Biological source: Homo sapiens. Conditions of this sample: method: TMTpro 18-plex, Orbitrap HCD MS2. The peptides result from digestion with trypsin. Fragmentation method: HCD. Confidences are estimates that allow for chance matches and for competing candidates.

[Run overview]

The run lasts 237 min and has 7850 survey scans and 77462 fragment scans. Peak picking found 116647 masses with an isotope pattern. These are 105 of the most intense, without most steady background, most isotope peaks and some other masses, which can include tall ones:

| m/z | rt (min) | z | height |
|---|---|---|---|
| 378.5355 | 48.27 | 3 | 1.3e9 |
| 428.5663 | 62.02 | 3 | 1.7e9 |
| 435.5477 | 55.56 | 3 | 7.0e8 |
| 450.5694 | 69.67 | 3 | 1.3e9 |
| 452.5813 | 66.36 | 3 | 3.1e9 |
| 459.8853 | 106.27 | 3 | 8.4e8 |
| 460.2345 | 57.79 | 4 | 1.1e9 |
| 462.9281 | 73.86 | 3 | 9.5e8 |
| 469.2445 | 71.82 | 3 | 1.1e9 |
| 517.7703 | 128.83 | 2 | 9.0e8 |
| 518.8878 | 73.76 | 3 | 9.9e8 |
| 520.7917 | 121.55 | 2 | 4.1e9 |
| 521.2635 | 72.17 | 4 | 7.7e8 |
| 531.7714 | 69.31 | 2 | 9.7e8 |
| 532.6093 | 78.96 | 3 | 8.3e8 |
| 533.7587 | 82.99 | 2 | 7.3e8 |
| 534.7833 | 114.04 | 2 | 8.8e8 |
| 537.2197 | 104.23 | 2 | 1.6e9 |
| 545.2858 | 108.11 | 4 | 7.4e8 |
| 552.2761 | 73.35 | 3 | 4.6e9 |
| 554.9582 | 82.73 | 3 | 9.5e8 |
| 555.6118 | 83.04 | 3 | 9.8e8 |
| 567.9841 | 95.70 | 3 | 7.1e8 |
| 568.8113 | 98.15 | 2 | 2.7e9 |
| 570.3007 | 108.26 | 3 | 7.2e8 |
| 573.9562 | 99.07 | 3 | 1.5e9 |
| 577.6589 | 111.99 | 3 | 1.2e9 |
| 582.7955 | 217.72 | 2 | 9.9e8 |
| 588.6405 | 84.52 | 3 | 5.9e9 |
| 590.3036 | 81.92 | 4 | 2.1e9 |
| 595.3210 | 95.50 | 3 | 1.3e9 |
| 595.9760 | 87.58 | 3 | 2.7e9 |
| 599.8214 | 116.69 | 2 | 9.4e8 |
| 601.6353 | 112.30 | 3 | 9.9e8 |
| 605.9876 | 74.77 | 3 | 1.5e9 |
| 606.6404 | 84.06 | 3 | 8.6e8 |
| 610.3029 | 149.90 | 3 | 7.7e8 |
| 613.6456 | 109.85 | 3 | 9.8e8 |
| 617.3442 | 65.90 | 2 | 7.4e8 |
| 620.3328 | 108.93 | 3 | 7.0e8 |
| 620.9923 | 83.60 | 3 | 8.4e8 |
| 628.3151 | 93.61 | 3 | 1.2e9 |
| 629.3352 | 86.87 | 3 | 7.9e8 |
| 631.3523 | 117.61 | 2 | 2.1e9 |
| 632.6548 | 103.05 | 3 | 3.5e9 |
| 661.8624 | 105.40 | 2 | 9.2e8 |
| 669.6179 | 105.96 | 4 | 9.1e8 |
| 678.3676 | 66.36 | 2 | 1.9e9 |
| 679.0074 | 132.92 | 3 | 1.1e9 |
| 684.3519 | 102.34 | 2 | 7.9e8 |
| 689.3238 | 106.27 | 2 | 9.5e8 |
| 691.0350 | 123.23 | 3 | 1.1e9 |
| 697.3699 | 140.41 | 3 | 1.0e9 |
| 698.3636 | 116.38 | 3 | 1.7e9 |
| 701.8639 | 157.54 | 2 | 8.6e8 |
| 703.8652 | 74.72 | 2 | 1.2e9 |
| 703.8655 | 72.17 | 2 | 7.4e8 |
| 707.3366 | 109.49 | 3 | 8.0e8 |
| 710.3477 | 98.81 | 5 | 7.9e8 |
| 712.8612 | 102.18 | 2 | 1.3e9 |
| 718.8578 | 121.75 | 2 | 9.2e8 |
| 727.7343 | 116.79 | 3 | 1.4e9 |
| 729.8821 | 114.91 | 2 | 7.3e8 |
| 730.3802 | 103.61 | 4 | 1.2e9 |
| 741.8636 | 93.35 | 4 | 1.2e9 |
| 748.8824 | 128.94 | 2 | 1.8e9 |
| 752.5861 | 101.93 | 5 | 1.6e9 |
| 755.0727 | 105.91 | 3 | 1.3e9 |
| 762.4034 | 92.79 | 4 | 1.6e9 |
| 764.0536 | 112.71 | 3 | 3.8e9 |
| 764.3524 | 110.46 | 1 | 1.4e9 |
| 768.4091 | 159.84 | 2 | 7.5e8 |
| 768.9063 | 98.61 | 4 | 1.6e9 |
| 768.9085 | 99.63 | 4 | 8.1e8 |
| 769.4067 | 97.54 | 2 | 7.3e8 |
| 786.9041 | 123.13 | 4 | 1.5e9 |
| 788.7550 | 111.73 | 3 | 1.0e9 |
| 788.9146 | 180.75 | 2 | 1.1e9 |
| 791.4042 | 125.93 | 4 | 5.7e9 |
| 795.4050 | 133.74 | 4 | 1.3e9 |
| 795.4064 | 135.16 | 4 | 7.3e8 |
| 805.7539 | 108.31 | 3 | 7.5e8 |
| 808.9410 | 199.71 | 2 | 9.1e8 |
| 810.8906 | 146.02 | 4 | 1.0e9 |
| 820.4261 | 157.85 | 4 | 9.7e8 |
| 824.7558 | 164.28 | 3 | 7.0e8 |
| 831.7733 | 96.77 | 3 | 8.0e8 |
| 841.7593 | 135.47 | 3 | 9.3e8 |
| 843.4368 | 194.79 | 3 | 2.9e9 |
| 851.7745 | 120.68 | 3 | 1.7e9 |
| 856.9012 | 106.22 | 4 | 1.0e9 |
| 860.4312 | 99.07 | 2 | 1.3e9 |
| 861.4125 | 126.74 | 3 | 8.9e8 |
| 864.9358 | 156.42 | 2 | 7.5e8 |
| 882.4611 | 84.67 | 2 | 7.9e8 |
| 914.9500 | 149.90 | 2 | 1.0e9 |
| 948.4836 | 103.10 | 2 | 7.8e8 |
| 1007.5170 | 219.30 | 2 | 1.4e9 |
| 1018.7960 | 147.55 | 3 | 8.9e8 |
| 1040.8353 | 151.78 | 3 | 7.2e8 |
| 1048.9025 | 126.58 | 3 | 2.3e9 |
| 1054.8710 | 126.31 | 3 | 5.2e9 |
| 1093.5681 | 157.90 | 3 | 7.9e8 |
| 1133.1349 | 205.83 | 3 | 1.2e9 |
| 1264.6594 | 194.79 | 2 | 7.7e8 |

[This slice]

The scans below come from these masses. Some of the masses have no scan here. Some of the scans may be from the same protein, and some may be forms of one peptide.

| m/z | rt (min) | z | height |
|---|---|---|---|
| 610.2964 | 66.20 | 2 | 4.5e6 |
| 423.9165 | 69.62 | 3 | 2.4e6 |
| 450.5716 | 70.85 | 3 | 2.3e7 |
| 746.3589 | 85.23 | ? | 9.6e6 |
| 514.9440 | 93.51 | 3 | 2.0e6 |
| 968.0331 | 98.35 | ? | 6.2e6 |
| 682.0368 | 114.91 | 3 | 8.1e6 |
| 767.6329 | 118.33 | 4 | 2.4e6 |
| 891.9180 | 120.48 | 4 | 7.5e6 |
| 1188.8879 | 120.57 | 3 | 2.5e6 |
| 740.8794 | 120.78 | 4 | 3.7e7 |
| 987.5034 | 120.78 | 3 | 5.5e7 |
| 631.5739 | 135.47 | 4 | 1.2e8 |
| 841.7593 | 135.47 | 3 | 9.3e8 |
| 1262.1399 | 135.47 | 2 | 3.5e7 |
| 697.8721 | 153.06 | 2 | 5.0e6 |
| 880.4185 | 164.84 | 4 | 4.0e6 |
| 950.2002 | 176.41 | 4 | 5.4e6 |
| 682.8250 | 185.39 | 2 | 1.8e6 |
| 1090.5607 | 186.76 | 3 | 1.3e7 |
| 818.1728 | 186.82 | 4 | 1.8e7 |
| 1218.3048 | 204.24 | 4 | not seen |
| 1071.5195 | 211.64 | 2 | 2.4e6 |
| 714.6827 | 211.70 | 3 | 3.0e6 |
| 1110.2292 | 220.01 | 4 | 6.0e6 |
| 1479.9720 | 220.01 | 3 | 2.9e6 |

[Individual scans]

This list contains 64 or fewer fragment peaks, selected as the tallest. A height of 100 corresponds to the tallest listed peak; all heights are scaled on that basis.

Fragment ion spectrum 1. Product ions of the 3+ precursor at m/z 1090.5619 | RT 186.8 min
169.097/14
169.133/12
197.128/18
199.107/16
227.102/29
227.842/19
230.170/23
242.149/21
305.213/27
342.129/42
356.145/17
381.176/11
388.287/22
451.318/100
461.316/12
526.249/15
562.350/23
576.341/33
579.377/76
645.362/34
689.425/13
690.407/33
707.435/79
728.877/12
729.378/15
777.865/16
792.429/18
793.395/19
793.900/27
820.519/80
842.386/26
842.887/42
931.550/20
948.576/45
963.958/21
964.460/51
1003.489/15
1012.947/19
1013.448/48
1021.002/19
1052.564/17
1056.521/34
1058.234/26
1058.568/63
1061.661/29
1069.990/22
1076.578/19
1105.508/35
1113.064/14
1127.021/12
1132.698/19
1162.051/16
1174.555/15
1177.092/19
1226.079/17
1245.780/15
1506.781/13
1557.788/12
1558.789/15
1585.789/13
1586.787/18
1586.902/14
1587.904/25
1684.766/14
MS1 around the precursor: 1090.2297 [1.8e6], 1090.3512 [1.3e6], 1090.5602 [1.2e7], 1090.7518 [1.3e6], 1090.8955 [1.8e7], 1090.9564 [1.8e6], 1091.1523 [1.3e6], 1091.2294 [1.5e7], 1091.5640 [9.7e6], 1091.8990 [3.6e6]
Putative peptide: [TMTpro]-RDS[Phospho]FLGGGPGPEEPEDLALQLQQK[TMTpro]
Estimated probability: 99%
Close rivals: none found
Source protein: BICD family-like cargo adapter 2 (BICDL2, A1A5D9)
Matched peaks:
  199.11 int(PE-CO)
  227.10 int(PE)
  242.15 int(LQ)
  305.21 tag ion
  342.13 int(PED)
  356.15 int(PEE)
  381.18 int(PGPE)
  451.32 y(1)
  461.32 b(1)
  526.25 int(PEDLA)
  562.35 y(2)-NH3
  576.34 b(2)
  579.38 y(2)
  645.36 b(3)-H3PO4
  689.43 y(3)-H2O
  690.41 y(3)-NH3
  707.44 y(3)
  728.88 b(12)-H3PO4 2+
  729.38 b(12)-H3PO4 2+ iso1
  777.87 b(12) 2+
  792.43 b(4)-H3PO4
  793.40 b(13)-H3PO4 2+
  793.90 b(13)-H3PO4 2+ iso1
  820.52 y(4)
  842.39 b(13) 2+
  842.89 b(13) 2+ iso1
  931.55 y(5)-NH3
  948.58 y(5)
  963.96 b(16)-H3PO4 2+
  1003.49 b(5)
  1012.95 b(16) 2+
  1061.66 y(6)
  1076.58 b(8)-H3PO4
  1132.70 y(7)
  1174.56 b(8)
  1245.78 y(8)
  1585.79 b(13)-H3PO4
  1586.79 b(13)-H3PO4 iso1
  1586.90 y(11)
  1587.90 y(11) iso1

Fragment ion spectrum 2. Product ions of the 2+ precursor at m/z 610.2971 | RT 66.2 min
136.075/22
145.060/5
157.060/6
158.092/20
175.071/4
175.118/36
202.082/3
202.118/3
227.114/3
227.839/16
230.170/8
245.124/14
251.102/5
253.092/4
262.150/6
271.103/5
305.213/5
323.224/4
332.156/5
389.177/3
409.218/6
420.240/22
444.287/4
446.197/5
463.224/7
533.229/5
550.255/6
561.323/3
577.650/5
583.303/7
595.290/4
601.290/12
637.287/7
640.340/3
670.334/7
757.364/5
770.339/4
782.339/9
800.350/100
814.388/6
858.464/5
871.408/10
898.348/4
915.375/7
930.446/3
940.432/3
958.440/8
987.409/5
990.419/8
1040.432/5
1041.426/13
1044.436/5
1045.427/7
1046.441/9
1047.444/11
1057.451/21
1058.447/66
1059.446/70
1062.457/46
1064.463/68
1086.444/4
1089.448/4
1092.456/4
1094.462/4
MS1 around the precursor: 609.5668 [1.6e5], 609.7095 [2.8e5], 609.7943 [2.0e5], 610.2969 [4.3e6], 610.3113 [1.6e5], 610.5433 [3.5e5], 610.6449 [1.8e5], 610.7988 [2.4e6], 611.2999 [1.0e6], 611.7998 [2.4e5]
Putative peptide: [TMTpro]-DYSSGGSSR
Estimated probability: 99%
Close rivals: none found
Source protein: 182 kDa tankyrase-1-binding protein (TNKS1BP1, Q9C0C2)
Matched peaks:
  136.08 imm. Y
  145.06 int(SG)
  157.06 int(SS-H2O)
  158.09 y(1)-NH3
  175.07 int(SS)
  175.12 y(1)
  202.08 int(SGG)
  245.12 y(2)-NH3
  251.10 int(YS)
  262.15 y(2)
  305.21 tag ion
  332.16 y(3)-NH3
  389.18 y(4)-NH3
  420.24 b(1)
  446.20 y(5)-NH3
  463.22 y(5)
  533.23 y(6)-NH3
  550.26 y(6)
  583.30 b(2)
  601.29 precursor-H2O 2+
  637.29 y(7)
  670.33 b(3)
  757.36 b(4)
  782.34 y(8)-H2O
  800.35 y(8)
  814.39 b(5)
  871.41 b(6)
  930.45 a(7)
  940.43 b(7)-H2O
  958.44 b(7)

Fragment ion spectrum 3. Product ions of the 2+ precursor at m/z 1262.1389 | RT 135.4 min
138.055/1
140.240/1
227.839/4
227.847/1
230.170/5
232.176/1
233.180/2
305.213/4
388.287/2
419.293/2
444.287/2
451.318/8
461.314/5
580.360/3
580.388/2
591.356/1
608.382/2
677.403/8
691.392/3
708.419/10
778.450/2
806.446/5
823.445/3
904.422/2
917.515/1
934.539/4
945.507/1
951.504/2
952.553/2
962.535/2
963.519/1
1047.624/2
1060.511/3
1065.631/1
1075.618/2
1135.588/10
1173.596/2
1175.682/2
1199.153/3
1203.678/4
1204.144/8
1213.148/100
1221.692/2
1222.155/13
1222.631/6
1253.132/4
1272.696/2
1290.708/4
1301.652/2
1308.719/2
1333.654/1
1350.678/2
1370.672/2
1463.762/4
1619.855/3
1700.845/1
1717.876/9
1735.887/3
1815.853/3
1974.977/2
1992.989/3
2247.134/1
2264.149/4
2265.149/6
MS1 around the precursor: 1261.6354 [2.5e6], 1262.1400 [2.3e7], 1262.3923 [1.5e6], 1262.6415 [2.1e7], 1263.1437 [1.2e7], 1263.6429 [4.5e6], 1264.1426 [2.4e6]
Putative peptide: [TMTpro]-RFS[Phospho]EGVLQSPSQDQEK[TMTpro]
Estimated probability: 99%
Close rivals: none found
Source protein: 182 kDa tankyrase-1-binding protein (TNKS1BP1, Q9C0C2)
Matched peaks:
  305.21 tag ion
  451.32 y(1)
  461.31 b(1)
  580.36 y(2)
  580.39 a(2)
  591.36 b(2)-NH3
  608.38 b(2)
  677.40 b(3)-H3PO4
  691.39 y(3)-NH3
  708.42 y(3)
  806.45 b(4)-H3PO4
  823.45 y(4)
  904.42 b(4)
  951.50 y(5)
  962.54 b(6)-H3PO4
  1060.51 b(6)
  1075.62 b(7)-H3PO4
  1135.59 y(7)
  1173.60 b(7)
  1203.68 b(8)-H3PO4
  1213.15 precursor-H3PO4 2+
  1253.13 precursor-H2O 2+
  1290.71 b(9)-H3PO4
  1301.65 b(8)
  1333.65 y(9)-NH3
  1350.68 y(9)
  1370.67 b(9)-H2O
  1463.76 y(10)
  1619.86 y(12)
  1717.88 b(13)-H3PO4
  1815.85 b(13)
  1974.98 b(15)-H3PO4

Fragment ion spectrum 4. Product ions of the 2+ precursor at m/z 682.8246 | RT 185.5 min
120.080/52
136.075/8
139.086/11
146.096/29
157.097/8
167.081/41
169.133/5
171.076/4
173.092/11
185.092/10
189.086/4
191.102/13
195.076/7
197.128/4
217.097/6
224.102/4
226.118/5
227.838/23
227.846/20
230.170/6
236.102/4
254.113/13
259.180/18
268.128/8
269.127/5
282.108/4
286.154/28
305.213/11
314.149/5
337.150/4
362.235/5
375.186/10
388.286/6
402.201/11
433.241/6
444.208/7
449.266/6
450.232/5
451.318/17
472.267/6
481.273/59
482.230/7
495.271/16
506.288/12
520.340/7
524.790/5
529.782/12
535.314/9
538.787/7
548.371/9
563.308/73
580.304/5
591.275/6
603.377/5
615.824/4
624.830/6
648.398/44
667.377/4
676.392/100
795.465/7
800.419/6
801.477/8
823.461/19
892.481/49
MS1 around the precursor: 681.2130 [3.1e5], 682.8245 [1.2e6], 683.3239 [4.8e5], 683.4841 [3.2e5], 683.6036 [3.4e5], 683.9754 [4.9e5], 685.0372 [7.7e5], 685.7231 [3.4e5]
Putative peptide: [TMTpro]-GSGGLFS[Phospho]PSTA
Estimated probability: 99%
Close rivals: none found
Source protein: 182 kDa tankyrase-1-binding protein (TNKS1BP1, Q9C0C2)
Matched peaks:
  120.08 imm. F
  173.09 y(2)-H2O
  191.10 y(2)
  305.21 tag ion
  362.24 b(1)
  375.19 y(4)
  444.21 y(5)-H3PO4
  449.27 b(2)
  506.29 b(3)
  535.31 a(4)
  563.31 b(4)
  591.28 y(6)-H3PO4
  648.40 a(5)
  676.39 b(5)
  795.47 a(6)
  823.46 b(6)
  892.48 b(7)-H3PO4

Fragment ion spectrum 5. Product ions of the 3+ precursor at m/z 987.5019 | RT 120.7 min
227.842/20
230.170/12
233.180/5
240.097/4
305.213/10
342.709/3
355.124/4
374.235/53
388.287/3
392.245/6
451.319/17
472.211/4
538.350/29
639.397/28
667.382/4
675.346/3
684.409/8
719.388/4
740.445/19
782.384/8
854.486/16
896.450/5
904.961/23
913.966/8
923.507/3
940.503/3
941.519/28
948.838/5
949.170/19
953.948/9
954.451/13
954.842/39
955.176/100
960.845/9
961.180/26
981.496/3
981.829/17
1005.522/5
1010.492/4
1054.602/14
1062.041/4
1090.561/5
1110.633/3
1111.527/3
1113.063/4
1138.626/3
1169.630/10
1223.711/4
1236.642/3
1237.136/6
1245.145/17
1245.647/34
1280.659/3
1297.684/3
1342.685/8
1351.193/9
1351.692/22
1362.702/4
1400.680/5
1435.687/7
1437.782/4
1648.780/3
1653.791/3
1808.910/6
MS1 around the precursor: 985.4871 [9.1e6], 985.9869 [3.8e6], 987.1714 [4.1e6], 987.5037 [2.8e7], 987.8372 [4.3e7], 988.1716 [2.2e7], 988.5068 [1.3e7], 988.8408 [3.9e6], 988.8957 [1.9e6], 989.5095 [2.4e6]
Putative peptide: [TMTpro]-S[Phospho]PGRPTQGALGEQQDLSNTTSK[TMTpro]
Estimated probability: 99%
Close rivals: none found
Source protein: Transcriptional activator GLI3 (GLI3, P10071)
Matched peaks:
  305.21 tag ion
  342.71 b(4)-H3PO4 2+
  451.32 y(1)
  472.21 b(1)
  538.35 y(2)
  639.40 y(3)
  675.35 b(10) 2+
  684.41 b(4)-H3PO4
  719.39 b(12)-H3PO4 2+
  740.45 y(4)
  782.38 b(4)
  854.49 y(5)
  904.96 b(15)-H3PO4 2+
  923.51 y(6)-H2O
  941.52 y(6)
  953.95 b(15) 2+
  954.45 b(15) 2+ iso1
  954.84 precursor-H3PO4 3+
  955.18 precursor-H3PO4 3+ iso1
  981.50 precursor-H2O 3+
  981.83 precursor-NH3 3+
  1010.49 b(16) 2+
  1054.60 y(7)
  1062.04 b(18)-H3PO4 2+
  1138.63 b(9)-H3PO4
  1169.63 y(8)
  1236.64 y(21)-NH3 2+
  1237.14 y(21)-NH3 2+ iso1
  1245.15 y(21) 2+
  1245.65 y(21) 2+ iso1
  1280.66 y(9)-NH3
  1297.68 y(9)
  1437.78 b(12)-H3PO4
  1808.91 b(15)-H3PO4

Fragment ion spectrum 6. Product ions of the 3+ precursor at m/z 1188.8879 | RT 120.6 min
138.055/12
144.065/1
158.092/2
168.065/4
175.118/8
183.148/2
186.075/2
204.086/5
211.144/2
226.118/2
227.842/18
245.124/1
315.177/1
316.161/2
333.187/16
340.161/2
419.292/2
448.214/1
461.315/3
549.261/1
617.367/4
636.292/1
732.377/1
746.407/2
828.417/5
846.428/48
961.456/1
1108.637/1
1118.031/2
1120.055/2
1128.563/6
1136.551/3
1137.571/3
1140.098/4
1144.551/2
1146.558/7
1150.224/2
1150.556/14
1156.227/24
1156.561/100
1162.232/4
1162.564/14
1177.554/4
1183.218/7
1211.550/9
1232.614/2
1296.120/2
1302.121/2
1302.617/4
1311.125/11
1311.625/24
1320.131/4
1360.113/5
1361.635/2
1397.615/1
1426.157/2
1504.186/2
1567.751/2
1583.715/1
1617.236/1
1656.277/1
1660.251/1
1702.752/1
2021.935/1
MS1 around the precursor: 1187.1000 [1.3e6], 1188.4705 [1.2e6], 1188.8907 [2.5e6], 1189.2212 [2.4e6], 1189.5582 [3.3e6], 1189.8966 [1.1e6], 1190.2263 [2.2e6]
Putative peptide: [TMTpro]-RSS[Phospho]EASQAEGRPQNVSVADSYDPISTDASR
Estimated probability: 55%
Close rivals: [TMTpro]-RS[Phospho]SEASQAEGRPQNVSVADSYDPISTDASR (confidence 35%); [TMTpro]-RSSEAS[Phospho]QAEGRPQNVSVADSYDPISTDASR (confidence 5%)
The doubt is over which residue is modified.
Source protein: Transcriptional activator GLI3 (GLI3, P10071)
Matched peaks, assuming the first:
  158.09 y(1)-NH3
  175.12 y(1)
  183.15 int(PI-CO)
  211.14 int(PI)
  226.12 int(PQ)
  245.12 y(2)-NH3
  315.18 y(3)-H2O
  316.16 y(3)-NH3
  333.19 y(3)
  340.16 int(PQN)
  448.21 y(4)
  461.32 b(1)
  549.26 y(5)
  617.37 b(3)-H3PO4
  636.29 y(6)
  746.41 b(4)-H3PO4
  828.42 y(8)-H2O
  846.43 y(8)
  961.46 y(9)
  1118.03 y(21) 2+
  1128.56 b(19)-H3PO4 2+
  1156.23 precursor-H3PO4 3+
  1177.55 b(19) 2+
  1183.22 precursor-NH3 3+
  1211.55 y(11)
  1232.61 b(9)-H3PO4
  1311.13 b(22)-H3PO4 2+
  1311.63 b(22)-H3PO4 2+ iso1
  1360.11 b(22) 2+
  1397.62 y(13)
  1567.75 b(27)-H3PO4 2+
  1583.72 y(15)
  2021.94 y(19)

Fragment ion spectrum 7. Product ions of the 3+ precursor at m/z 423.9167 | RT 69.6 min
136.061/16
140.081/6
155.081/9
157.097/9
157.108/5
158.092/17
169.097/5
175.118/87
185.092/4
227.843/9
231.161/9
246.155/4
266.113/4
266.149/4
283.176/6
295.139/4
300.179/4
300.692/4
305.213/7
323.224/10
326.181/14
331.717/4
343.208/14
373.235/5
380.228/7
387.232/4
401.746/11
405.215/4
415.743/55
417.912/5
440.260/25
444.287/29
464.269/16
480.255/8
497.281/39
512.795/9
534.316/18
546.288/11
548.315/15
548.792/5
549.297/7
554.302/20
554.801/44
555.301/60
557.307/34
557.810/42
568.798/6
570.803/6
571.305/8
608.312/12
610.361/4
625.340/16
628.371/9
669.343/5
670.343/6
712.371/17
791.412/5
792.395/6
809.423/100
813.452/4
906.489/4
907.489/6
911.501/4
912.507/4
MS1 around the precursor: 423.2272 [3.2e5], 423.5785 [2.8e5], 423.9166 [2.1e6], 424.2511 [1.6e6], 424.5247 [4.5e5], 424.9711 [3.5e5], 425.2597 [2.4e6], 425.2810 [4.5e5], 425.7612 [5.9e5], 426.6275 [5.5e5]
Putative peptide: [TMTpro]-RPSQGPPAR
Estimated probability: 99%
Close rivals: none found
Source protein: 182 kDa tankyrase-1-binding protein (TNKS1BP1, Q9C0C2)
Matched peaks:
  155.08 int(GP)
  157.10 int(PS-CO)
  157.11 y(1)-H2O
  158.09 y(1)-NH3
  169.10 int(PA)
  175.12 y(1)
  185.09 int(PS)
  231.16 b(1) 2+
  246.16 y(2)
  266.15 int(PPA)
  305.21 tag ion
  326.18 y(3)-NH3
  343.21 y(3)
  387.23 b(4) 2+
  405.22 y(8) 2+
  415.74 b(5) 2+
  417.91 precursor-H2O 3+
  440.26 y(4)
  464.27 b(6) 2+
  480.26 y(5)-NH3
  497.28 y(5)
  512.80 b(7) 2+
  548.32 b(8) 2+
  608.31 y(6)-NH3
  625.34 y(6)
  628.37 b(3)-NH3
  712.37 y(7)
  791.41 y(8)-H2O
  792.40 y(8)-NH3
  809.42 y(8)
  813.45 b(5)-NH3

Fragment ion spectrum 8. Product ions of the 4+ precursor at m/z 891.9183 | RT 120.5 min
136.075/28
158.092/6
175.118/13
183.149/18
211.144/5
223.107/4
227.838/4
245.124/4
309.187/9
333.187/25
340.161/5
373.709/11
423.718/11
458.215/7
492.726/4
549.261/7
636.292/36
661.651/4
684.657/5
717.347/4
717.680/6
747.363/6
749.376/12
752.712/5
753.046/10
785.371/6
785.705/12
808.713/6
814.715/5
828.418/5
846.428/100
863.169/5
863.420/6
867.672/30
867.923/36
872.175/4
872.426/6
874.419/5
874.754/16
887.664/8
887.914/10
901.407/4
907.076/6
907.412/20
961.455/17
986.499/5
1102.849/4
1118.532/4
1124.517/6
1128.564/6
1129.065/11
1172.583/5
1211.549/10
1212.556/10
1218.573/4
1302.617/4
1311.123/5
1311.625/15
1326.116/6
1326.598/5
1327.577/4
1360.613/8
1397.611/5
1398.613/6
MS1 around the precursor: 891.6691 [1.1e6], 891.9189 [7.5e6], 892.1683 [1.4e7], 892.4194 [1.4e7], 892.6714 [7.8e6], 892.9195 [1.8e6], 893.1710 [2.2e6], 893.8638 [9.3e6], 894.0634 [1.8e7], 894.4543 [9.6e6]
Putative peptide: [TMTpro]-RS[Phospho]SEASQAEGRPQNVSVADSYDPISTDASR
Estimated probability: 45%
Close rivals: [TMTpro]-RSS[Phospho]EASQAEGRPQNVSVADSYDPISTDASR (confidence 45%)
The doubt is over which residue is modified.
Source protein: Transcriptional activator GLI3 (GLI3, P10071)
Matched peaks, assuming the first:
  136.08 imm. Y
  158.09 y(1)-NH3
  175.12 y(1)
  183.15 int(PI-CO)
  211.14 int(PI)
  245.12 y(2)-NH3
  309.19 b(3)-H3PO4 2+
  333.19 y(3)
  340.16 int(PQN)
  373.71 b(4)-H3PO4 2+
  423.72 y(8) 2+
  458.22 b(5) 2+
  492.73 b(6)-H2O 2+
  549.26 y(5)
  636.29 y(6)
  749.38 y(7)
  785.37 b(19) 3+
  785.71 b(19) 3+ iso1
  828.42 y(8)-H2O
  846.43 y(8)
  887.66 precursor-NH3 4+
  887.91 precursor-NH3 4+ iso1
  907.08 b(22) 3+
  961.46 y(9)
  1124.52 y(10)
  1128.56 b(19)-H3PO4 2+
  1129.07 b(19)-H3PO4 2+ iso1
  1211.55 y(11)
  1212.56 b(20)-NH3 2+
  1311.12 b(22)-H3PO4 2+
  1311.63 b(22)-H3PO4 2+ iso1
  1397.61 y(13)
  1398.61 y(13) iso1

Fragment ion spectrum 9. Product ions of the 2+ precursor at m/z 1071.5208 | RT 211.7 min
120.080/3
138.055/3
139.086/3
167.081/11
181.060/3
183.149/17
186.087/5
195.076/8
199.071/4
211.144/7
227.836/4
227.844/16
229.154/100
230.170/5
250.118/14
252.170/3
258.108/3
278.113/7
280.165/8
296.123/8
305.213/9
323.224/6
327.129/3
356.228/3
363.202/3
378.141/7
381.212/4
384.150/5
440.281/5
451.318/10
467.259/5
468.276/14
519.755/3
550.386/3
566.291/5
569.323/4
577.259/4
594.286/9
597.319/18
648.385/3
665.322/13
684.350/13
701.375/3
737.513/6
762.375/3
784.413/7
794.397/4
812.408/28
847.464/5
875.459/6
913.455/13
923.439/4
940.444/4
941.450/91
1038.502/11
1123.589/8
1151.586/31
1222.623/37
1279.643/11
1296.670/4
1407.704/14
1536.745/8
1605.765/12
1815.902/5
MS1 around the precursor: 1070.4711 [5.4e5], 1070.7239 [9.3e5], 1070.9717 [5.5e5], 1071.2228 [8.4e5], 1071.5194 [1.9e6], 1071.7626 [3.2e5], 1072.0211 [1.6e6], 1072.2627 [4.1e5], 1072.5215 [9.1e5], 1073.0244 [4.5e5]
Putative peptide: [TMTpro]-YESQEPLAGQES[Phospho]PLPL
Estimated probability: 99%
Close rivals: none found
Source protein: 182 kDa tankyrase-1-binding protein (TNKS1BP1, Q9C0C2)
Matched peaks:
  186.09 int(GQ)
  211.14 y(2)-H2O
  229.15 y(2)
  258.11 int(QE)
  305.21 tag ion
  378.14 int(S[Phospho]PL)
  440.28 a(1)
  467.26 int(PLAGQ)
  468.28 b(1)
  569.32 a(2)
  597.32 b(2)
  684.35 b(3)
  784.41 a(4)
  794.40 b(4)-H2O
  812.41 b(4)
  913.46 a(5)
  923.44 b(5)-H2O
  941.45 b(5)
  1038.50 b(6)
  1123.59 a(7)
  1151.59 b(7)
  1222.62 b(8)
  1279.64 b(9)
  1407.70 b(10)
  1536.75 b(11)
  1605.77 b(12)-H3PO4
  1815.90 b(14)-H3PO4

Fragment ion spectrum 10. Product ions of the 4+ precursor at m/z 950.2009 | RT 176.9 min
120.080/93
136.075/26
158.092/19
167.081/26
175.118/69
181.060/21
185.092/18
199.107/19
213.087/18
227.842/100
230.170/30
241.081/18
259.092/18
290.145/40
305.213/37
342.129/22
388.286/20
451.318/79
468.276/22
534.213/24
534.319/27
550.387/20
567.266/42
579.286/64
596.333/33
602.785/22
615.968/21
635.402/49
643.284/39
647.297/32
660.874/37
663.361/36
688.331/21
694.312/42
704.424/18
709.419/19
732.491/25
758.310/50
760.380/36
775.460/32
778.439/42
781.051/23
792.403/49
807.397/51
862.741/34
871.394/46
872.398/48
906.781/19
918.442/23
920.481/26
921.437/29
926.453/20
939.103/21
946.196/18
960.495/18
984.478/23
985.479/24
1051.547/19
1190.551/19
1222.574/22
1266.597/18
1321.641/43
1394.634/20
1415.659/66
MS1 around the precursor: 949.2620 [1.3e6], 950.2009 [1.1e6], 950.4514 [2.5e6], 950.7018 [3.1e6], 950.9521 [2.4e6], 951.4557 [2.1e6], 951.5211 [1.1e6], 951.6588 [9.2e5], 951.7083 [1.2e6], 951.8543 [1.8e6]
Putative peptide: [TMTpro]-RPSQGPPARS[Phospho]PSQDFSFIEDTEILDSAM[Oxidation]YR
Estimated probability: 50%
Close rivals: [TMTpro]-RPS[Phospho]QGPPARSPSQDFSFIEDTEILDSAM[Oxidation]YR (confidence 5%); anything else (confidence 45%)
The doubt is over which residue is modified.
Source protein: 182 kDa tankyrase-1-binding protein (TNKS1BP1, Q9C0C2), if the peptide is right
Matched peaks, assuming the first:
  120.08 imm. F
  136.08 imm. Y
  158.09 y(1)-NH3
  175.12 y(1)
  305.21 tag ion
  579.29 y(5)-CH4SO
  615.97 b(14) 3+
  643.28 y(5)
  660.87 b(10)-H3PO4 2+
  694.31 y(6)-CH4SO
  758.31 y(6)
  807.40 y(7)-CH4SO
  871.39 y(7)
  872.40 y(7) iso1
  920.48 y(8)-CH4SO
  984.48 y(8)
  985.48 y(8) iso1
  1266.60 precursor 3+
  1394.63 y(12)-CH4SO

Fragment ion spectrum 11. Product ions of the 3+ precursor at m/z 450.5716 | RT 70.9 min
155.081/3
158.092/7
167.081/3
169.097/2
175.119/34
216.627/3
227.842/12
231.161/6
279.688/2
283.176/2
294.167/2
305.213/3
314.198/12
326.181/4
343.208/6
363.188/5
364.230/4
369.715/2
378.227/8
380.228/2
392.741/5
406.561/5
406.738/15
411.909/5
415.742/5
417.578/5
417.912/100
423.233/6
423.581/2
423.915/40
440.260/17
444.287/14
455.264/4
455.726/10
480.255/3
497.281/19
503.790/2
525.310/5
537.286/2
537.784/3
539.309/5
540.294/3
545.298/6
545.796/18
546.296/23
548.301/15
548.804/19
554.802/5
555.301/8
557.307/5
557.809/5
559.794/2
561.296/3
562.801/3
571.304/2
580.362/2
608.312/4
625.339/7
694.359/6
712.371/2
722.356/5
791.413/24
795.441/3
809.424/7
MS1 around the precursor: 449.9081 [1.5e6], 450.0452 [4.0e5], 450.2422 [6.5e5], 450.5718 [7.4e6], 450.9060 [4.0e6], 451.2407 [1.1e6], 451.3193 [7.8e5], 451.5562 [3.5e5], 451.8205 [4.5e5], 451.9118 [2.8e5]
Against scan 7, the neutral mass is about 79.96 Da heavier. The peaks in common include scan 7's b(1) 2+, y(1), y(3), y(4), y(5) and y(6). Moved by the same mass, divided by the ion's charge: that scan's b(5) 2+ to 455.73.
Putative peptide: [TMTpro]-RPS[Phospho]QGPPAR
Estimated probability: 99%
Close rivals: none found
Source protein: 182 kDa tankyrase-1-binding protein (TNKS1BP1, Q9C0C2)
Matched peaks:
  155.08 int(GP)
  158.09 y(1)-NH3
  169.10 int(PA)
  175.12 y(1)
  231.16 b(1) 2+
  279.69 b(2) 2+
  305.21 tag ion
  314.20 b(3)-H3PO4 2+
  326.18 y(3)-NH3
  343.21 y(3)
  363.19 b(3) 2+
  378.23 b(4)-H3PO4 2+
  406.74 b(5)-H3PO4 2+
  417.91 precursor-H3PO4 3+
  423.23 y(4)-NH3
  440.26 y(4)
  455.26 b(6)-H3PO4 2+
  455.73 b(5) 2+
  480.26 y(5)-NH3
  497.28 y(5)
  503.79 b(7)-H3PO4 2+
  539.31 b(8)-H3PO4 2+
  608.31 y(6)-NH3
  625.34 y(6)
  694.36 y(7)-H3PO4
  791.41 y(8)-H3PO4

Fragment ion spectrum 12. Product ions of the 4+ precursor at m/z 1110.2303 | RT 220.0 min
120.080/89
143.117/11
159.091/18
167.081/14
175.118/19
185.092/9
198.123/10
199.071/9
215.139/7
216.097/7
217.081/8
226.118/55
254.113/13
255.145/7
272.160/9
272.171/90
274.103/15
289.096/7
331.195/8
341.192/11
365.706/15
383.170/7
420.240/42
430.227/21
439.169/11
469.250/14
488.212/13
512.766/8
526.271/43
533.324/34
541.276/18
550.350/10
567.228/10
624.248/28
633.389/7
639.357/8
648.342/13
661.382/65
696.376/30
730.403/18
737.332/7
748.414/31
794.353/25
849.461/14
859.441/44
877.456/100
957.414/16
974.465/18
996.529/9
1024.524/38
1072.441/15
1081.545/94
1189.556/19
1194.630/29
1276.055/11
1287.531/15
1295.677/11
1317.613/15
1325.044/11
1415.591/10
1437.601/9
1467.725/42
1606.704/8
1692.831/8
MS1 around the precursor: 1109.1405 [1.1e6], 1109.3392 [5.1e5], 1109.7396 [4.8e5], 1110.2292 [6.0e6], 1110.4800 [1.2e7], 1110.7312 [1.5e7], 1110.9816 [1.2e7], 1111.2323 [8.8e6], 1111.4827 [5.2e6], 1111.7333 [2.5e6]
Putative peptide: [TMTpro]-DLQSEFGITGDPQPSSFS[Phospho]PSSWC[Carbamidomethyl]QGASQDYGLGGAS[Phospho]PR
Estimated probability: 50%
Close rivals: [TMTpro]-DLQSEFGITGDPQPS[Phospho]SFSPSSWC[Carbamidomethyl]QGASQDYGLGGAS[Phospho]PR (confidence 10%); [TMTpro]-DLQSEFGITGDPQPSS[Phospho]FSPSSWC[Carbamidomethyl]QGASQDYGLGGAS[Phospho]PR (confidence 10%); [TMTpro]-DLQSEFGITGDPQPSSFSPSS[Phospho]WC[Carbamidomethyl]QGASQDYGLGGAS[Phospho]PR (confidence 10%); anything else (confidence 20%)
The doubt is over which residue is modified.
Source protein: 182 kDa tankyrase-1-binding protein (TNKS1BP1, Q9C0C2)
Matched peaks, assuming the first:
  120.08 imm. F
  159.09 imm. W
  167.08 int(PS-H2O)
  175.12 y(1)
  185.09 int(PS)
  198.12 int(PQ-CO)
  199.07 int(SE-H2O)
  215.14 int(IT)
  216.10 int(QS)
  217.08 int(SE)
  226.12 int(PQ)
  255.15 y(2)-NH3
  272.16 int(GIT)
  272.17 y(2)
  274.10 int(TGD)
  289.10 int(C[Carbamidomethyl]Q)
  341.19 y(3)-H3PO4
  420.24 b(1)
  430.23 y(9)-H3PO4 2+
  439.17 y(3)
  469.25 y(5)-H3PO4
  526.27 y(6)-H3PO4
  533.32 b(2)
  567.23 y(5)
  624.25 y(6)
  633.39 a(3)
  639.36 y(7)-H3PO4
  661.38 b(3)
  696.38 y(8)-H3PO4
  730.40 b(4)-H2O
  737.33 y(7)
  748.41 b(4)
  794.35 y(8)
  849.46 a(5)
  859.44 b(5)-H2O
  877.46 b(5)
  957.41 y(9)
  974.47 y(10)-H3PO4
  996.53 a(6)
  1024.52 b(6)
  1072.44 y(10)
  1081.55 b(7)
  1189.56 y(12)-H3PO4
  1194.63 b(8)
  1287.53 y(12)
  1295.68 b(9)
  1317.61 y(14)-H3PO4
  1415.59 y(14)
  1467.73 b(11)
  1692.83 b(13)

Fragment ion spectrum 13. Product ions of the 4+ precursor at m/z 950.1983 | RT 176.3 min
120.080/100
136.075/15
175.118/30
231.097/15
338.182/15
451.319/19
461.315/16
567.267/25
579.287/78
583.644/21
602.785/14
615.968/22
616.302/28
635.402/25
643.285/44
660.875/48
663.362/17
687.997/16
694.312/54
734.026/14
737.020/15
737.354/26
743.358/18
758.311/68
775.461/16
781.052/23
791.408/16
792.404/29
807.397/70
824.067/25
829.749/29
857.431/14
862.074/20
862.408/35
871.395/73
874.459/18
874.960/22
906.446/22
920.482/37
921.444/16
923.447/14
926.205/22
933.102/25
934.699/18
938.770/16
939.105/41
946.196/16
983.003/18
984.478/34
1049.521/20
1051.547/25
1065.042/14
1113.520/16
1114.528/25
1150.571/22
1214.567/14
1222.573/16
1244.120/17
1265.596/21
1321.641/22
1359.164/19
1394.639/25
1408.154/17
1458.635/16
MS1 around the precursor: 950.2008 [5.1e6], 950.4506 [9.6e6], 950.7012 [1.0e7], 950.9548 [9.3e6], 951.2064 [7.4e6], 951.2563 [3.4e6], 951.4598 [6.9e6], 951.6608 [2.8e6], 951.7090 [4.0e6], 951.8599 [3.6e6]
Putative peptide: [TMTpro]-RPSQGPPARS[Phospho]PSQDFSFIEDTEILDSAM[Oxidation]YR
Estimated probability: 75%
Close rivals: [TMTpro]-RPS[Phospho]QGPPARSPSQDFSFIEDTEILDSAM[Oxidation]YR (confidence 10%)
The doubt is over which residue is modified.
Source protein: 182 kDa tankyrase-1-binding protein (TNKS1BP1, Q9C0C2)
Matched peaks, assuming the first:
  120.08 imm. F
  136.08 imm. Y
  175.12 y(1)
  338.18 y(2)
  461.32 b(1)
  579.29 y(5)-CH4SO
  615.97 b(14) 3+
  616.30 b(14) 3+ iso1
  643.29 y(5)
  660.88 b(10)-H3PO4 2+
  694.31 y(6)-CH4SO
  758.31 y(6)
  807.40 y(7)-CH4SO
  862.07 b(20) 3+
  862.41 b(20) 3+ iso1
  871.40 y(7)
  874.46 b(14)-H3PO4 2+
  874.96 b(14)-H3PO4 2+ iso1
  920.48 y(8)-CH4SO
  923.45 b(14) 2+
  938.77 b(22) 3+
  939.11 b(22) 3+ iso1
  984.48 y(8)
  1049.52 y(9)-CH4SO
  1065.04 b(17)-H3PO4 2+
  1113.52 y(9)
  1150.57 y(10)-CH4SO
  1214.57 y(10)
  1265.60 y(11)-CH4SO
  1394.64 y(12)-CH4SO
  1458.64 y(12)

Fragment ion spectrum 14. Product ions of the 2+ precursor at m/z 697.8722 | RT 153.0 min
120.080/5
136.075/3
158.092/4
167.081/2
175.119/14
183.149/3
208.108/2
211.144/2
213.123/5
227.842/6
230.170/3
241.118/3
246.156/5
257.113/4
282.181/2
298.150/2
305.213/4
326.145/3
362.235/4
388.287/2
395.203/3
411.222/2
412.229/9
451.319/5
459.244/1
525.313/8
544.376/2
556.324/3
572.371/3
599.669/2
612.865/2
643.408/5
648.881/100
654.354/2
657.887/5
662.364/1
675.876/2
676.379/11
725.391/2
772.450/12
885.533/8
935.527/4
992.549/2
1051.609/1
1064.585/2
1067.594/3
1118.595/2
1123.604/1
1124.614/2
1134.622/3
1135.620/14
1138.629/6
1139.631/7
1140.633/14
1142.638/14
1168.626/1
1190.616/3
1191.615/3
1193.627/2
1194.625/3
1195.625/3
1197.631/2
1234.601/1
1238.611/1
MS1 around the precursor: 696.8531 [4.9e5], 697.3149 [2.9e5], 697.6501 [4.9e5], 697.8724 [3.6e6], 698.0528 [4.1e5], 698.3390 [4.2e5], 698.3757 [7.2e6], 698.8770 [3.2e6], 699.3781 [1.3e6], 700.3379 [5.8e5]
Putative peptide: [TMTpro]-GPLAELPS[Phospho]AR
Estimated probability: 95%
Close rivals: none found
Source protein: 182 kDa tankyrase-1-binding protein (TNKS1BP1, Q9C0C2)
Matched peaks:
  158.09 y(1)-NH3
  175.12 y(1)
  183.15 int(PL-CO)
  211.14 int(PL)
  246.16 y(2)
  282.18 int(PLA)
  305.21 tag ion
  362.24 b(1)
  411.22 int(PLAE)
  412.23 y(4)-H3PO4
  525.31 y(5)-H3PO4
  544.38 a(3)
  572.37 b(3)
  643.41 b(4)
  648.88 precursor-H3PO4 2+
  654.35 y(6)-H3PO4
  725.39 y(7)-H3PO4
  772.45 b(5)
  885.53 b(6)
  935.53 y(9)-H3PO4
  1051.61 b(8)-H3PO4

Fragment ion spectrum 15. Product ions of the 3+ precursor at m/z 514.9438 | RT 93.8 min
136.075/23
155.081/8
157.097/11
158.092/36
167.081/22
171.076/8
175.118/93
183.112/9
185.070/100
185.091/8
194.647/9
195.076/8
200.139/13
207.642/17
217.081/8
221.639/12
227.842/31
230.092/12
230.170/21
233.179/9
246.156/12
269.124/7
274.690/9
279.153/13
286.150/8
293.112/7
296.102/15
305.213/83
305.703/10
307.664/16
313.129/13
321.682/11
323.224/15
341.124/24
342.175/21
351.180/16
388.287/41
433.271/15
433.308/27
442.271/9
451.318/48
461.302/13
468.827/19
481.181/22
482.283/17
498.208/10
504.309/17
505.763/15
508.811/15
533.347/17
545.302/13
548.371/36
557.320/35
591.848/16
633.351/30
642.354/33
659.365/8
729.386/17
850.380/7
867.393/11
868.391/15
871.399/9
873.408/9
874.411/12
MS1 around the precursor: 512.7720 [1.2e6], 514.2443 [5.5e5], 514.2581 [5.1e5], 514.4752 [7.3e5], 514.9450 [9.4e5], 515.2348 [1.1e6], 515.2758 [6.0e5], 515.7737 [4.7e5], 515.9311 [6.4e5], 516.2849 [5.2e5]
Putative peptide: [TMTpro]-HN[Deamidated]GSLSPGLEAR
Estimated probability: 99%
Close rivals: none found
Source protein: 182 kDa tankyrase-1-binding protein (TNKS1BP1, Q9C0C2)
Matched peaks:
  158.09 y(1)-NH3
  175.12 y(1)
  221.64 b(1) 2+
  246.16 y(2)
  279.15 b(2) 2+
  305.21 tag ion
  307.66 b(3) 2+
  321.68 y(6) 2+
  342.18 b(4)-H2O 2+
  351.18 b(4) 2+
  442.27 b(1)
  545.30 y(5)
  642.35 y(6)
  729.39 y(7)

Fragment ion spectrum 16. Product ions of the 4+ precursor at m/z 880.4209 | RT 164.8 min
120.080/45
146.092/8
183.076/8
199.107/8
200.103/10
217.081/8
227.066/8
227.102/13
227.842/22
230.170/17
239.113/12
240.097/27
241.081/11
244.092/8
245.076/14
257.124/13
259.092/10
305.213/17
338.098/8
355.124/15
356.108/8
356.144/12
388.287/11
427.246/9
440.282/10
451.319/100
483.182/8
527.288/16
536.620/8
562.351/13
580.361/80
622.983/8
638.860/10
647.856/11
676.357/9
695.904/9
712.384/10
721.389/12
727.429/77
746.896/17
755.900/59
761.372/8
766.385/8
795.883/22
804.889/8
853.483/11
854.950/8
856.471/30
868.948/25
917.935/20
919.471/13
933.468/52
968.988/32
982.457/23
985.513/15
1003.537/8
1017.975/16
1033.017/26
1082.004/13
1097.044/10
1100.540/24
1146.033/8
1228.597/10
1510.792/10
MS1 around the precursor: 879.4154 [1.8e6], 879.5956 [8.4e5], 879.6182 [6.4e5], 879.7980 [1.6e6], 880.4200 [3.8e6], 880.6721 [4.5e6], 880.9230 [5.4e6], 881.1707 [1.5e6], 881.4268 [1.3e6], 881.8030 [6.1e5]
Putative peptide: [TMTpro]-SFGTRPLSSGFS[Phospho]PEEAQQQDEEFEK[TMTpro]
Estimated probability: 35%
Close rivals: [TMTpro]-SFGTRPLSS[Phospho]GFSPEEAQQQDEEFEK[TMTpro] (confidence 30%); [TMTpro]-SFGTRPLS[Phospho]SGFSPEEAQQQDEEFEK[TMTpro] (confidence 30%)
The doubt is over which residue is modified.
Source protein: 182 kDa tankyrase-1-binding protein (TNKS1BP1, Q9C0C2)
Matched peaks, assuming the first:
  120.08 imm. F
  199.11 int(PE-CO)
  200.10 int(AQ)
  217.08 int(DE-CO)
  227.07 int(DE-H2O)
  227.10 int(PE)
  241.08 int(EE-H2O)
  244.09 int(QD)
  245.08 int(DE)
  257.12 int(QQ)
  259.09 int(EE)
  305.21 tag ion
  356.14 int(PEE)
  427.25 b(5) 2+
  451.32 y(1)
  562.35 y(2)-H2O
  580.36 y(2)
  647.86 b(10) 2+
  712.38 b(11)-H2O 2+
  721.39 b(11) 2+
  727.43 y(3)
  755.90 b(12)-H3PO4 2+
  795.88 b(12)-H2O 2+
  804.89 b(12) 2+
  853.48 b(5)
  856.47 y(4)
  868.95 b(14)-H3PO4 2+
  917.94 b(14) 2+
  933.47 b(15)-H3PO4 2+
  968.99 b(16)-H3PO4 2+
  982.46 b(15) 2+
  985.51 y(5)
  1017.98 b(16) 2+
  1033.02 b(17)-H3PO4 2+
  1082.00 b(17) 2+
  1097.04 b(18)-H3PO4 2+
  1100.54 y(6)
  1146.03 b(18) 2+
  1228.60 y(7)
  1510.79 b(12)-H3PO4

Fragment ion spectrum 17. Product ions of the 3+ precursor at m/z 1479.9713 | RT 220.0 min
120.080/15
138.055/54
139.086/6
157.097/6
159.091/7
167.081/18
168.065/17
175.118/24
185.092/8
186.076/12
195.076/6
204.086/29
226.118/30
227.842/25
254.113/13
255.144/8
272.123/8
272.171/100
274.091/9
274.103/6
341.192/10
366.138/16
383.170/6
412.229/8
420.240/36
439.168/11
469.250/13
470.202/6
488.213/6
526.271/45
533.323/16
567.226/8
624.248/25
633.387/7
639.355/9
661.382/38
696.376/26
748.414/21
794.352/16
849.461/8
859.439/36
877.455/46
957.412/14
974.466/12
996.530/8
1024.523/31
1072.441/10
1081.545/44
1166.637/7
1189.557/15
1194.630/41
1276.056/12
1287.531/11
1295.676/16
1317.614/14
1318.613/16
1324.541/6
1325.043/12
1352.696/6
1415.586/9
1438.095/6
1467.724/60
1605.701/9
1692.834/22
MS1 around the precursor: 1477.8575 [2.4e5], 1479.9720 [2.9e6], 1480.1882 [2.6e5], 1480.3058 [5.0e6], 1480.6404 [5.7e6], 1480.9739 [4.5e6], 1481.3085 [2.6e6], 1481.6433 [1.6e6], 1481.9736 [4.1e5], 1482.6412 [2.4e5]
Putative peptide: [TMTpro]-DLQSEFGITGDPQPSSFS[Phospho]PSSWC[Carbamidomethyl]QGASQDYGLGGAS[Phospho]PR
Estimated probability: 50%
Close rivals: [TMTpro]-DLQSEFGITGDPQPS[Phospho]SFSPSSWC[Carbamidomethyl]QGASQDYGLGGAS[Phospho]PR (confidence 15%); [TMTpro]-DLQSEFGITGDPQPSS[Phospho]FSPSSWC[Carbamidomethyl]QGASQDYGLGGAS[Phospho]PR (confidence 10%); [TMTpro]-DLQSEFGITGDPQPSSFSPS[Phospho]SWC[Carbamidomethyl]QGASQDYGLGGAS[Phospho]PR (confidence 10%)
The doubt is over which residue is modified.
Source protein: 182 kDa tankyrase-1-binding protein (TNKS1BP1, Q9C0C2)
Matched peaks, assuming the first:
  120.08 imm. F
  157.10 int(PS-CO)
  159.09 imm. W
  167.08 int(PS-H2O)
  175.12 y(1)
  185.09 int(PS)
  226.12 int(PQ)
  254.11 int(PSS-H2O)
  255.14 y(2)-NH3
  272.12 int(PSS)
  272.17 y(2)
  274.10 int(TGD)
  341.19 y(3)-H3PO4
  412.23 y(4)-H3PO4
  420.24 b(1)
  439.17 y(3)
  469.25 y(5)-H3PO4
  470.20 y(9)-H2O 2+
  526.27 y(6)-H3PO4
  533.32 b(2)
  567.23 y(5)
  624.25 y(6)
  633.39 a(3)
  639.36 y(7)-H3PO4
  661.38 b(3)
  696.38 y(8)-H3PO4
  748.41 b(4)
  794.35 y(8)
  849.46 a(5)
  859.44 b(5)-H2O
  877.46 b(5)
  957.41 y(9)
  974.47 y(10)-H3PO4
  996.53 a(6)
  1024.52 b(6)
  1072.44 y(10)
  1081.55 b(7)
  1166.64 a(8)
  1189.56 y(12)-H3PO4
  1194.63 b(8)
  1287.53 y(12)
  1295.68 b(9)
  1317.61 y(14)-H3PO4
  1318.61 y(14)-H3PO4 iso1
  1324.54 y(25)-H3PO4 2+
  1325.04 y(25)-H3PO4 2+ iso1
  1352.70 b(10)
  1415.59 y(14)
  1467.72 b(11)
  1605.70 y(16)-H3PO4
  1692.83 b(13)

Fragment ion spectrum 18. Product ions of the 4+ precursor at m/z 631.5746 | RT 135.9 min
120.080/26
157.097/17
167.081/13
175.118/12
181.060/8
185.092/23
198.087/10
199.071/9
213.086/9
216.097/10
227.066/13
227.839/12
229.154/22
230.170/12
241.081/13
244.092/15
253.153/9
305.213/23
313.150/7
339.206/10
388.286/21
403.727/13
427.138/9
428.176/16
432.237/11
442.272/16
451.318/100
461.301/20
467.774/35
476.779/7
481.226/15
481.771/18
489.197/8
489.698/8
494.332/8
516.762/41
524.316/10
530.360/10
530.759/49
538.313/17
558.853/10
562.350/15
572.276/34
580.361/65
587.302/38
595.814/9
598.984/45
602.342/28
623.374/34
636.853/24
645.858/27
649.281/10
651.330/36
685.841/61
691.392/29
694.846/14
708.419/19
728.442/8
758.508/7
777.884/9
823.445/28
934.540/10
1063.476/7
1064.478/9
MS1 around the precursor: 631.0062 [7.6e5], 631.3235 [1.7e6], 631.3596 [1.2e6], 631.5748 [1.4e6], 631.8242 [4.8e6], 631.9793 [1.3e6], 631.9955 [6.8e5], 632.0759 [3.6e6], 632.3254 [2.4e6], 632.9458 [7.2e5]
The same neutral mass as scan 3, in a different charge state. Recurring here: scan 3's y(1), y(2), y(3) and y(4).
Putative peptide: [TMTpro]-RFS[Phospho]EGVLQSPSQDQEK[TMTpro]
Estimated probability: 99%
Close rivals: none found
Source protein: 182 kDa tankyrase-1-binding protein (TNKS1BP1, Q9C0C2)
Matched peaks:
  120.08 imm. F
  157.10 int(GV)
  167.08 int(SP-H2O)
  185.09 int(SP)
  198.09 int(QS-H2O)
  216.10 int(QS)
  244.09 int(QD)
  305.21 tag ion
  313.15 int(QSP)
  339.21 b(3)-H3PO4 2+
  403.73 b(4)-H3PO4 2+
  428.18 int(PSQD)
  432.24 b(5)-H3PO4 2+
  451.32 y(1)
  481.23 b(5) 2+
  481.77 b(6)-H3PO4 2+
  530.76 b(6) 2+
  538.31 b(7)-H3PO4 2+
  562.35 y(2)-H2O
  580.36 y(2)
  587.30 b(7) 2+
  602.34 b(8)-H3PO4 2+
  645.86 b(9)-H3PO4 2+
  651.33 b(8) 2+
  685.84 b(9)-H2O 2+
  691.39 y(3)-NH3
  694.85 b(9) 2+
  708.42 y(3)
  777.88 b(11)-H2O 2+
  823.45 y(4)

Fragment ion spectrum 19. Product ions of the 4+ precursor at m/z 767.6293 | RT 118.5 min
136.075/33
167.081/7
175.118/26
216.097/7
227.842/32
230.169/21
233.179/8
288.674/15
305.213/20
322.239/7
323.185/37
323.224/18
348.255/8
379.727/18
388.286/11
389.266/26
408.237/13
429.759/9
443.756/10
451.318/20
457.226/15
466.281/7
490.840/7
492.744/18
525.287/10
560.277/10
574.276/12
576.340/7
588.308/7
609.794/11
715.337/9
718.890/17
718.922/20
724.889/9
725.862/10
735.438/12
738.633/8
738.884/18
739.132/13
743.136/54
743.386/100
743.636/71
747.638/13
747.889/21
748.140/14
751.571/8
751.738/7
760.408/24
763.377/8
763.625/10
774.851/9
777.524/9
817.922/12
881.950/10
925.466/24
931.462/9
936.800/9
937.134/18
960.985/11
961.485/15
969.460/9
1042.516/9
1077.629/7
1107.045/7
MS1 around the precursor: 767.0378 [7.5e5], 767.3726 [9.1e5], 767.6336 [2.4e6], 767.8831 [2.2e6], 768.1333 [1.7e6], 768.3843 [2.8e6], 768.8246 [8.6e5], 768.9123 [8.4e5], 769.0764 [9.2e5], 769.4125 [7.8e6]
Putative peptide: [TMTpro]-RDS[Phospho]LGAYASQDANEQGQDLGK[TMTpro]R
Estimated probability: 99%
Close rivals: none found
Source protein: 182 kDa tankyrase-1-binding protein (TNKS1BP1, Q9C0C2)
Matched peaks:
  136.08 imm. Y
  175.12 y(1)
  216.10 int(SQ)
  288.67 b(2) 2+
  305.21 tag ion
  323.19 b(3)-H3PO4 2+
  379.73 b(4)-H3PO4 2+
  389.27 y(4) 2+
  408.24 b(5)-H3PO4 2+
  443.76 b(6)-H3PO4 2+
  457.23 b(5) 2+
  492.74 b(6) 2+
  525.29 b(7)-H3PO4 2+
  574.28 b(7) 2+
  576.34 b(2)
  588.31 y(13) 3+
  609.79 b(8) 2+
  715.34 a(3)
  724.89 y(10) 2+
  725.86 b(11)-H3PO4 2+
  743.14 precursor-H3PO4 4+
  743.39 precursor-H3PO4 4+ iso1
  743.64 precursor-H3PO4 4+ iso2
  760.41 y(11) 2+
  763.38 precursor-NH3 4+
  763.63 precursor-NH3 4+ iso1
  774.85 b(11) 2+
  777.52 y(4)
  817.92 y(12) 2+
  881.95 y(13) 2+
  925.47 y(14) 2+
  960.99 y(15) 2+
  961.49 y(15) 2+ iso1
  1042.52 y(16) 2+
  1077.63 y(7)

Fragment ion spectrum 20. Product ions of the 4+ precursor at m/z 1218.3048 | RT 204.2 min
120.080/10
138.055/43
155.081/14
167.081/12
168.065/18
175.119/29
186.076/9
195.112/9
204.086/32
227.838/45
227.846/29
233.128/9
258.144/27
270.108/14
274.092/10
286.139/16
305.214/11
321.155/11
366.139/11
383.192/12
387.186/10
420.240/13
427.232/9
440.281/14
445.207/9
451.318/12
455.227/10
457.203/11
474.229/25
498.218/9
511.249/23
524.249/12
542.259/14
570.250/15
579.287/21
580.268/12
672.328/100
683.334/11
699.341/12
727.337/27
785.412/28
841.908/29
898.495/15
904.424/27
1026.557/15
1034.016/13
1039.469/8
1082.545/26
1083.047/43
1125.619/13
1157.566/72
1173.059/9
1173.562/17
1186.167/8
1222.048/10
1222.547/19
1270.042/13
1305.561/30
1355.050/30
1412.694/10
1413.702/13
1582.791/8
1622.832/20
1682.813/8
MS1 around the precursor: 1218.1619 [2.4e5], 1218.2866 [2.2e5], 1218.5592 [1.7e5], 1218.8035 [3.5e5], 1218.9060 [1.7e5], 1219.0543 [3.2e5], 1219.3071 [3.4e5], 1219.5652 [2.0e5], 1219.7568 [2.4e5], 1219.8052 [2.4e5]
Putative peptide: unknown

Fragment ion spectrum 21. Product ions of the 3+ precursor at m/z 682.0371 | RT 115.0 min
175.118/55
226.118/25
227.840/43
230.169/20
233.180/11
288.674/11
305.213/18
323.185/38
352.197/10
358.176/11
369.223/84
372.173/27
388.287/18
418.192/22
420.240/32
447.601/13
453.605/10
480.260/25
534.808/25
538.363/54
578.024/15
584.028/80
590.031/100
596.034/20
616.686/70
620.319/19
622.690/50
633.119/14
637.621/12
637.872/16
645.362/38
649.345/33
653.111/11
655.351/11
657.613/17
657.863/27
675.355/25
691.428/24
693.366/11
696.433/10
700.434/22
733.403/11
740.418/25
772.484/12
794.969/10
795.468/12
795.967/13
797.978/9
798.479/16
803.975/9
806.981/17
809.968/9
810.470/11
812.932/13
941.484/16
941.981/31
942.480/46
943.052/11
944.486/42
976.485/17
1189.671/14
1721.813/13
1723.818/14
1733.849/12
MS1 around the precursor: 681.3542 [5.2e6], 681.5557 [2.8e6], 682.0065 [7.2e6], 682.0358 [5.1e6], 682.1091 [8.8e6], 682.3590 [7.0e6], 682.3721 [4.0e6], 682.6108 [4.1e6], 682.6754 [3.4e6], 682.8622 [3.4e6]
Putative peptide: [TMTpro]-DAELQDQEFGK[TMTpro]R
Estimated probability: 90%
Close rivals: none found
Source protein: 182 kDa tankyrase-1-binding protein (TNKS1BP1, Q9C0C2)
Matched peaks:
  175.12 y(1)
  305.21 tag ion
  420.24 b(1)
  534.81 y(6) 2+
  620.32 b(3)
  733.40 b(4)
  812.93 y(11) 2+
  976.49 b(6)

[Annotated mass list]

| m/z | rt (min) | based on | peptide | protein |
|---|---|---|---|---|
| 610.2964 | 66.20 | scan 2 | [TMTpro]-DYSSGGSSR | TNKS1BP1 |
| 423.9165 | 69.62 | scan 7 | [TMTpro]-RPSQGPPAR | TNKS1BP1 |
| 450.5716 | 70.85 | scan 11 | [TMTpro]-RPS[Phospho]QGPPAR | TNKS1BP1 |
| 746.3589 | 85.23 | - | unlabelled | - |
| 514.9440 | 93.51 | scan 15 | [TMTpro]-HN[Deamidated]GSLSPGLEAR | TNKS1BP1 |
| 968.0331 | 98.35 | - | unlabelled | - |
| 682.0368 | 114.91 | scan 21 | [TMTpro]-DAELQDQEFGK[TMTpro]R | TNKS1BP1 |
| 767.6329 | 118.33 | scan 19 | [TMTpro]-RDS[Phospho]LGAYASQDANEQGQDLGK[TMTpro]R | TNKS1BP1 |
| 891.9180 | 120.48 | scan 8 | [TMTpro]-RS[Phospho]SEASQAEGRPQNVSVADSYDPISTDASR (site uncertain) | GLI3 |
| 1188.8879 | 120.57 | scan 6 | [TMTpro]-RSS[Phospho]EASQAEGRPQNVSVADSYDPISTDASR (site uncertain) | GLI3 |
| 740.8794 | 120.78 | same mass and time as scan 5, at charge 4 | [TMTpro]-S[Phospho]PGRPTQGALGEQQDLSNTTSK[TMTpro] | GLI3 |
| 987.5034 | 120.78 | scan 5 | [TMTpro]-S[Phospho]PGRPTQGALGEQQDLSNTTSK[TMTpro] | GLI3 |
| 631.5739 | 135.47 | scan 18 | [TMTpro]-RFS[Phospho]EGVLQSPSQDQEK[TMTpro] | TNKS1BP1 |
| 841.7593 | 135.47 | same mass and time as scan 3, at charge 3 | [TMTpro]-RFS[Phospho]EGVLQSPSQDQEK[TMTpro] | TNKS1BP1 |
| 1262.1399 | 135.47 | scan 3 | [TMTpro]-RFS[Phospho]EGVLQSPSQDQEK[TMTpro] | TNKS1BP1 |
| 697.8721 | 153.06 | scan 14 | [TMTpro]-GPLAELPS[Phospho]AR | TNKS1BP1 |
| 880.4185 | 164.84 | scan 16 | [TMTpro]-SFGTRPLSSGFS[Phospho]PEEAQQQDEEFEK[TMTpro] (site uncertain) | TNKS1BP1 |
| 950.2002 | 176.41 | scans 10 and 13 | [TMTpro]-RPSQGPPARS[Phospho]PSQDFSFIEDTEILDSAM[Oxidation]YR (site uncertain) | TNKS1BP1 |
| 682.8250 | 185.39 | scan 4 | [TMTpro]-GSGGLFS[Phospho]PSTA | TNKS1BP1 |
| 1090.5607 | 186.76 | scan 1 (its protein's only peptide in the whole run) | [TMTpro]-RDS[Phospho]FLGGGPGPEEPEDLALQLQQK[TMTpro] | BICDL2 (rests on one peptide) |
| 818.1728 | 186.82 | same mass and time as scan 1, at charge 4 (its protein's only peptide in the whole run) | [TMTpro]-RDS[Phospho]FLGGGPGPEEPEDLALQLQQK[TMTpro] | BICDL2 (rests on one peptide) |
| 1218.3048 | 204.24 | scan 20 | unlabelled | - |
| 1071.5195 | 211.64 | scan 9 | [TMTpro]-YESQEPLAGQES[Phospho]PLPL | TNKS1BP1 |
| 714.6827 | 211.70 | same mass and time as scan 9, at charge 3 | [TMTpro]-YESQEPLAGQES[Phospho]PLPL | TNKS1BP1 |
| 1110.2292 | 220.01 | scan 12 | [TMTpro]-DLQSEFGITGDPQPSSFS[Phospho]PSSWC[Carbamidomethyl]QGASQDYGLGGAS[Phospho]PR (site uncertain) | TNKS1BP1 |
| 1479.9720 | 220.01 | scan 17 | [TMTpro]-DLQSEFGITGDPQPSSFS[Phospho]PSSWC[Carbamidomethyl]QGASQDYGLGGAS[Phospho]PR (site uncertain) | TNKS1BP1 |

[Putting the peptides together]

- Scans 2, 3, 4, 7, 9, 11, 12, 13, 14, 15, 16, 17, 18, 19 and 21: 12 peptides of 182 kDa tankyrase-1-binding protein (TNKS1BP1, Q9C0C2). These scans cover residues 70-79, 427-442, 590-605, 727-764, 859-870, 891-912, 960-968, 976-1000, 1023-1033, 1380-1391 and 1543-1572 of its 1729 residues. Scan 10 may belong here too.
- Scans 5, 6 and 8: 2 peptides of Transcriptional activator GLI3 (GLI3, P10071). These scans cover residues 664-685 and 875-904 of its 1580 residues.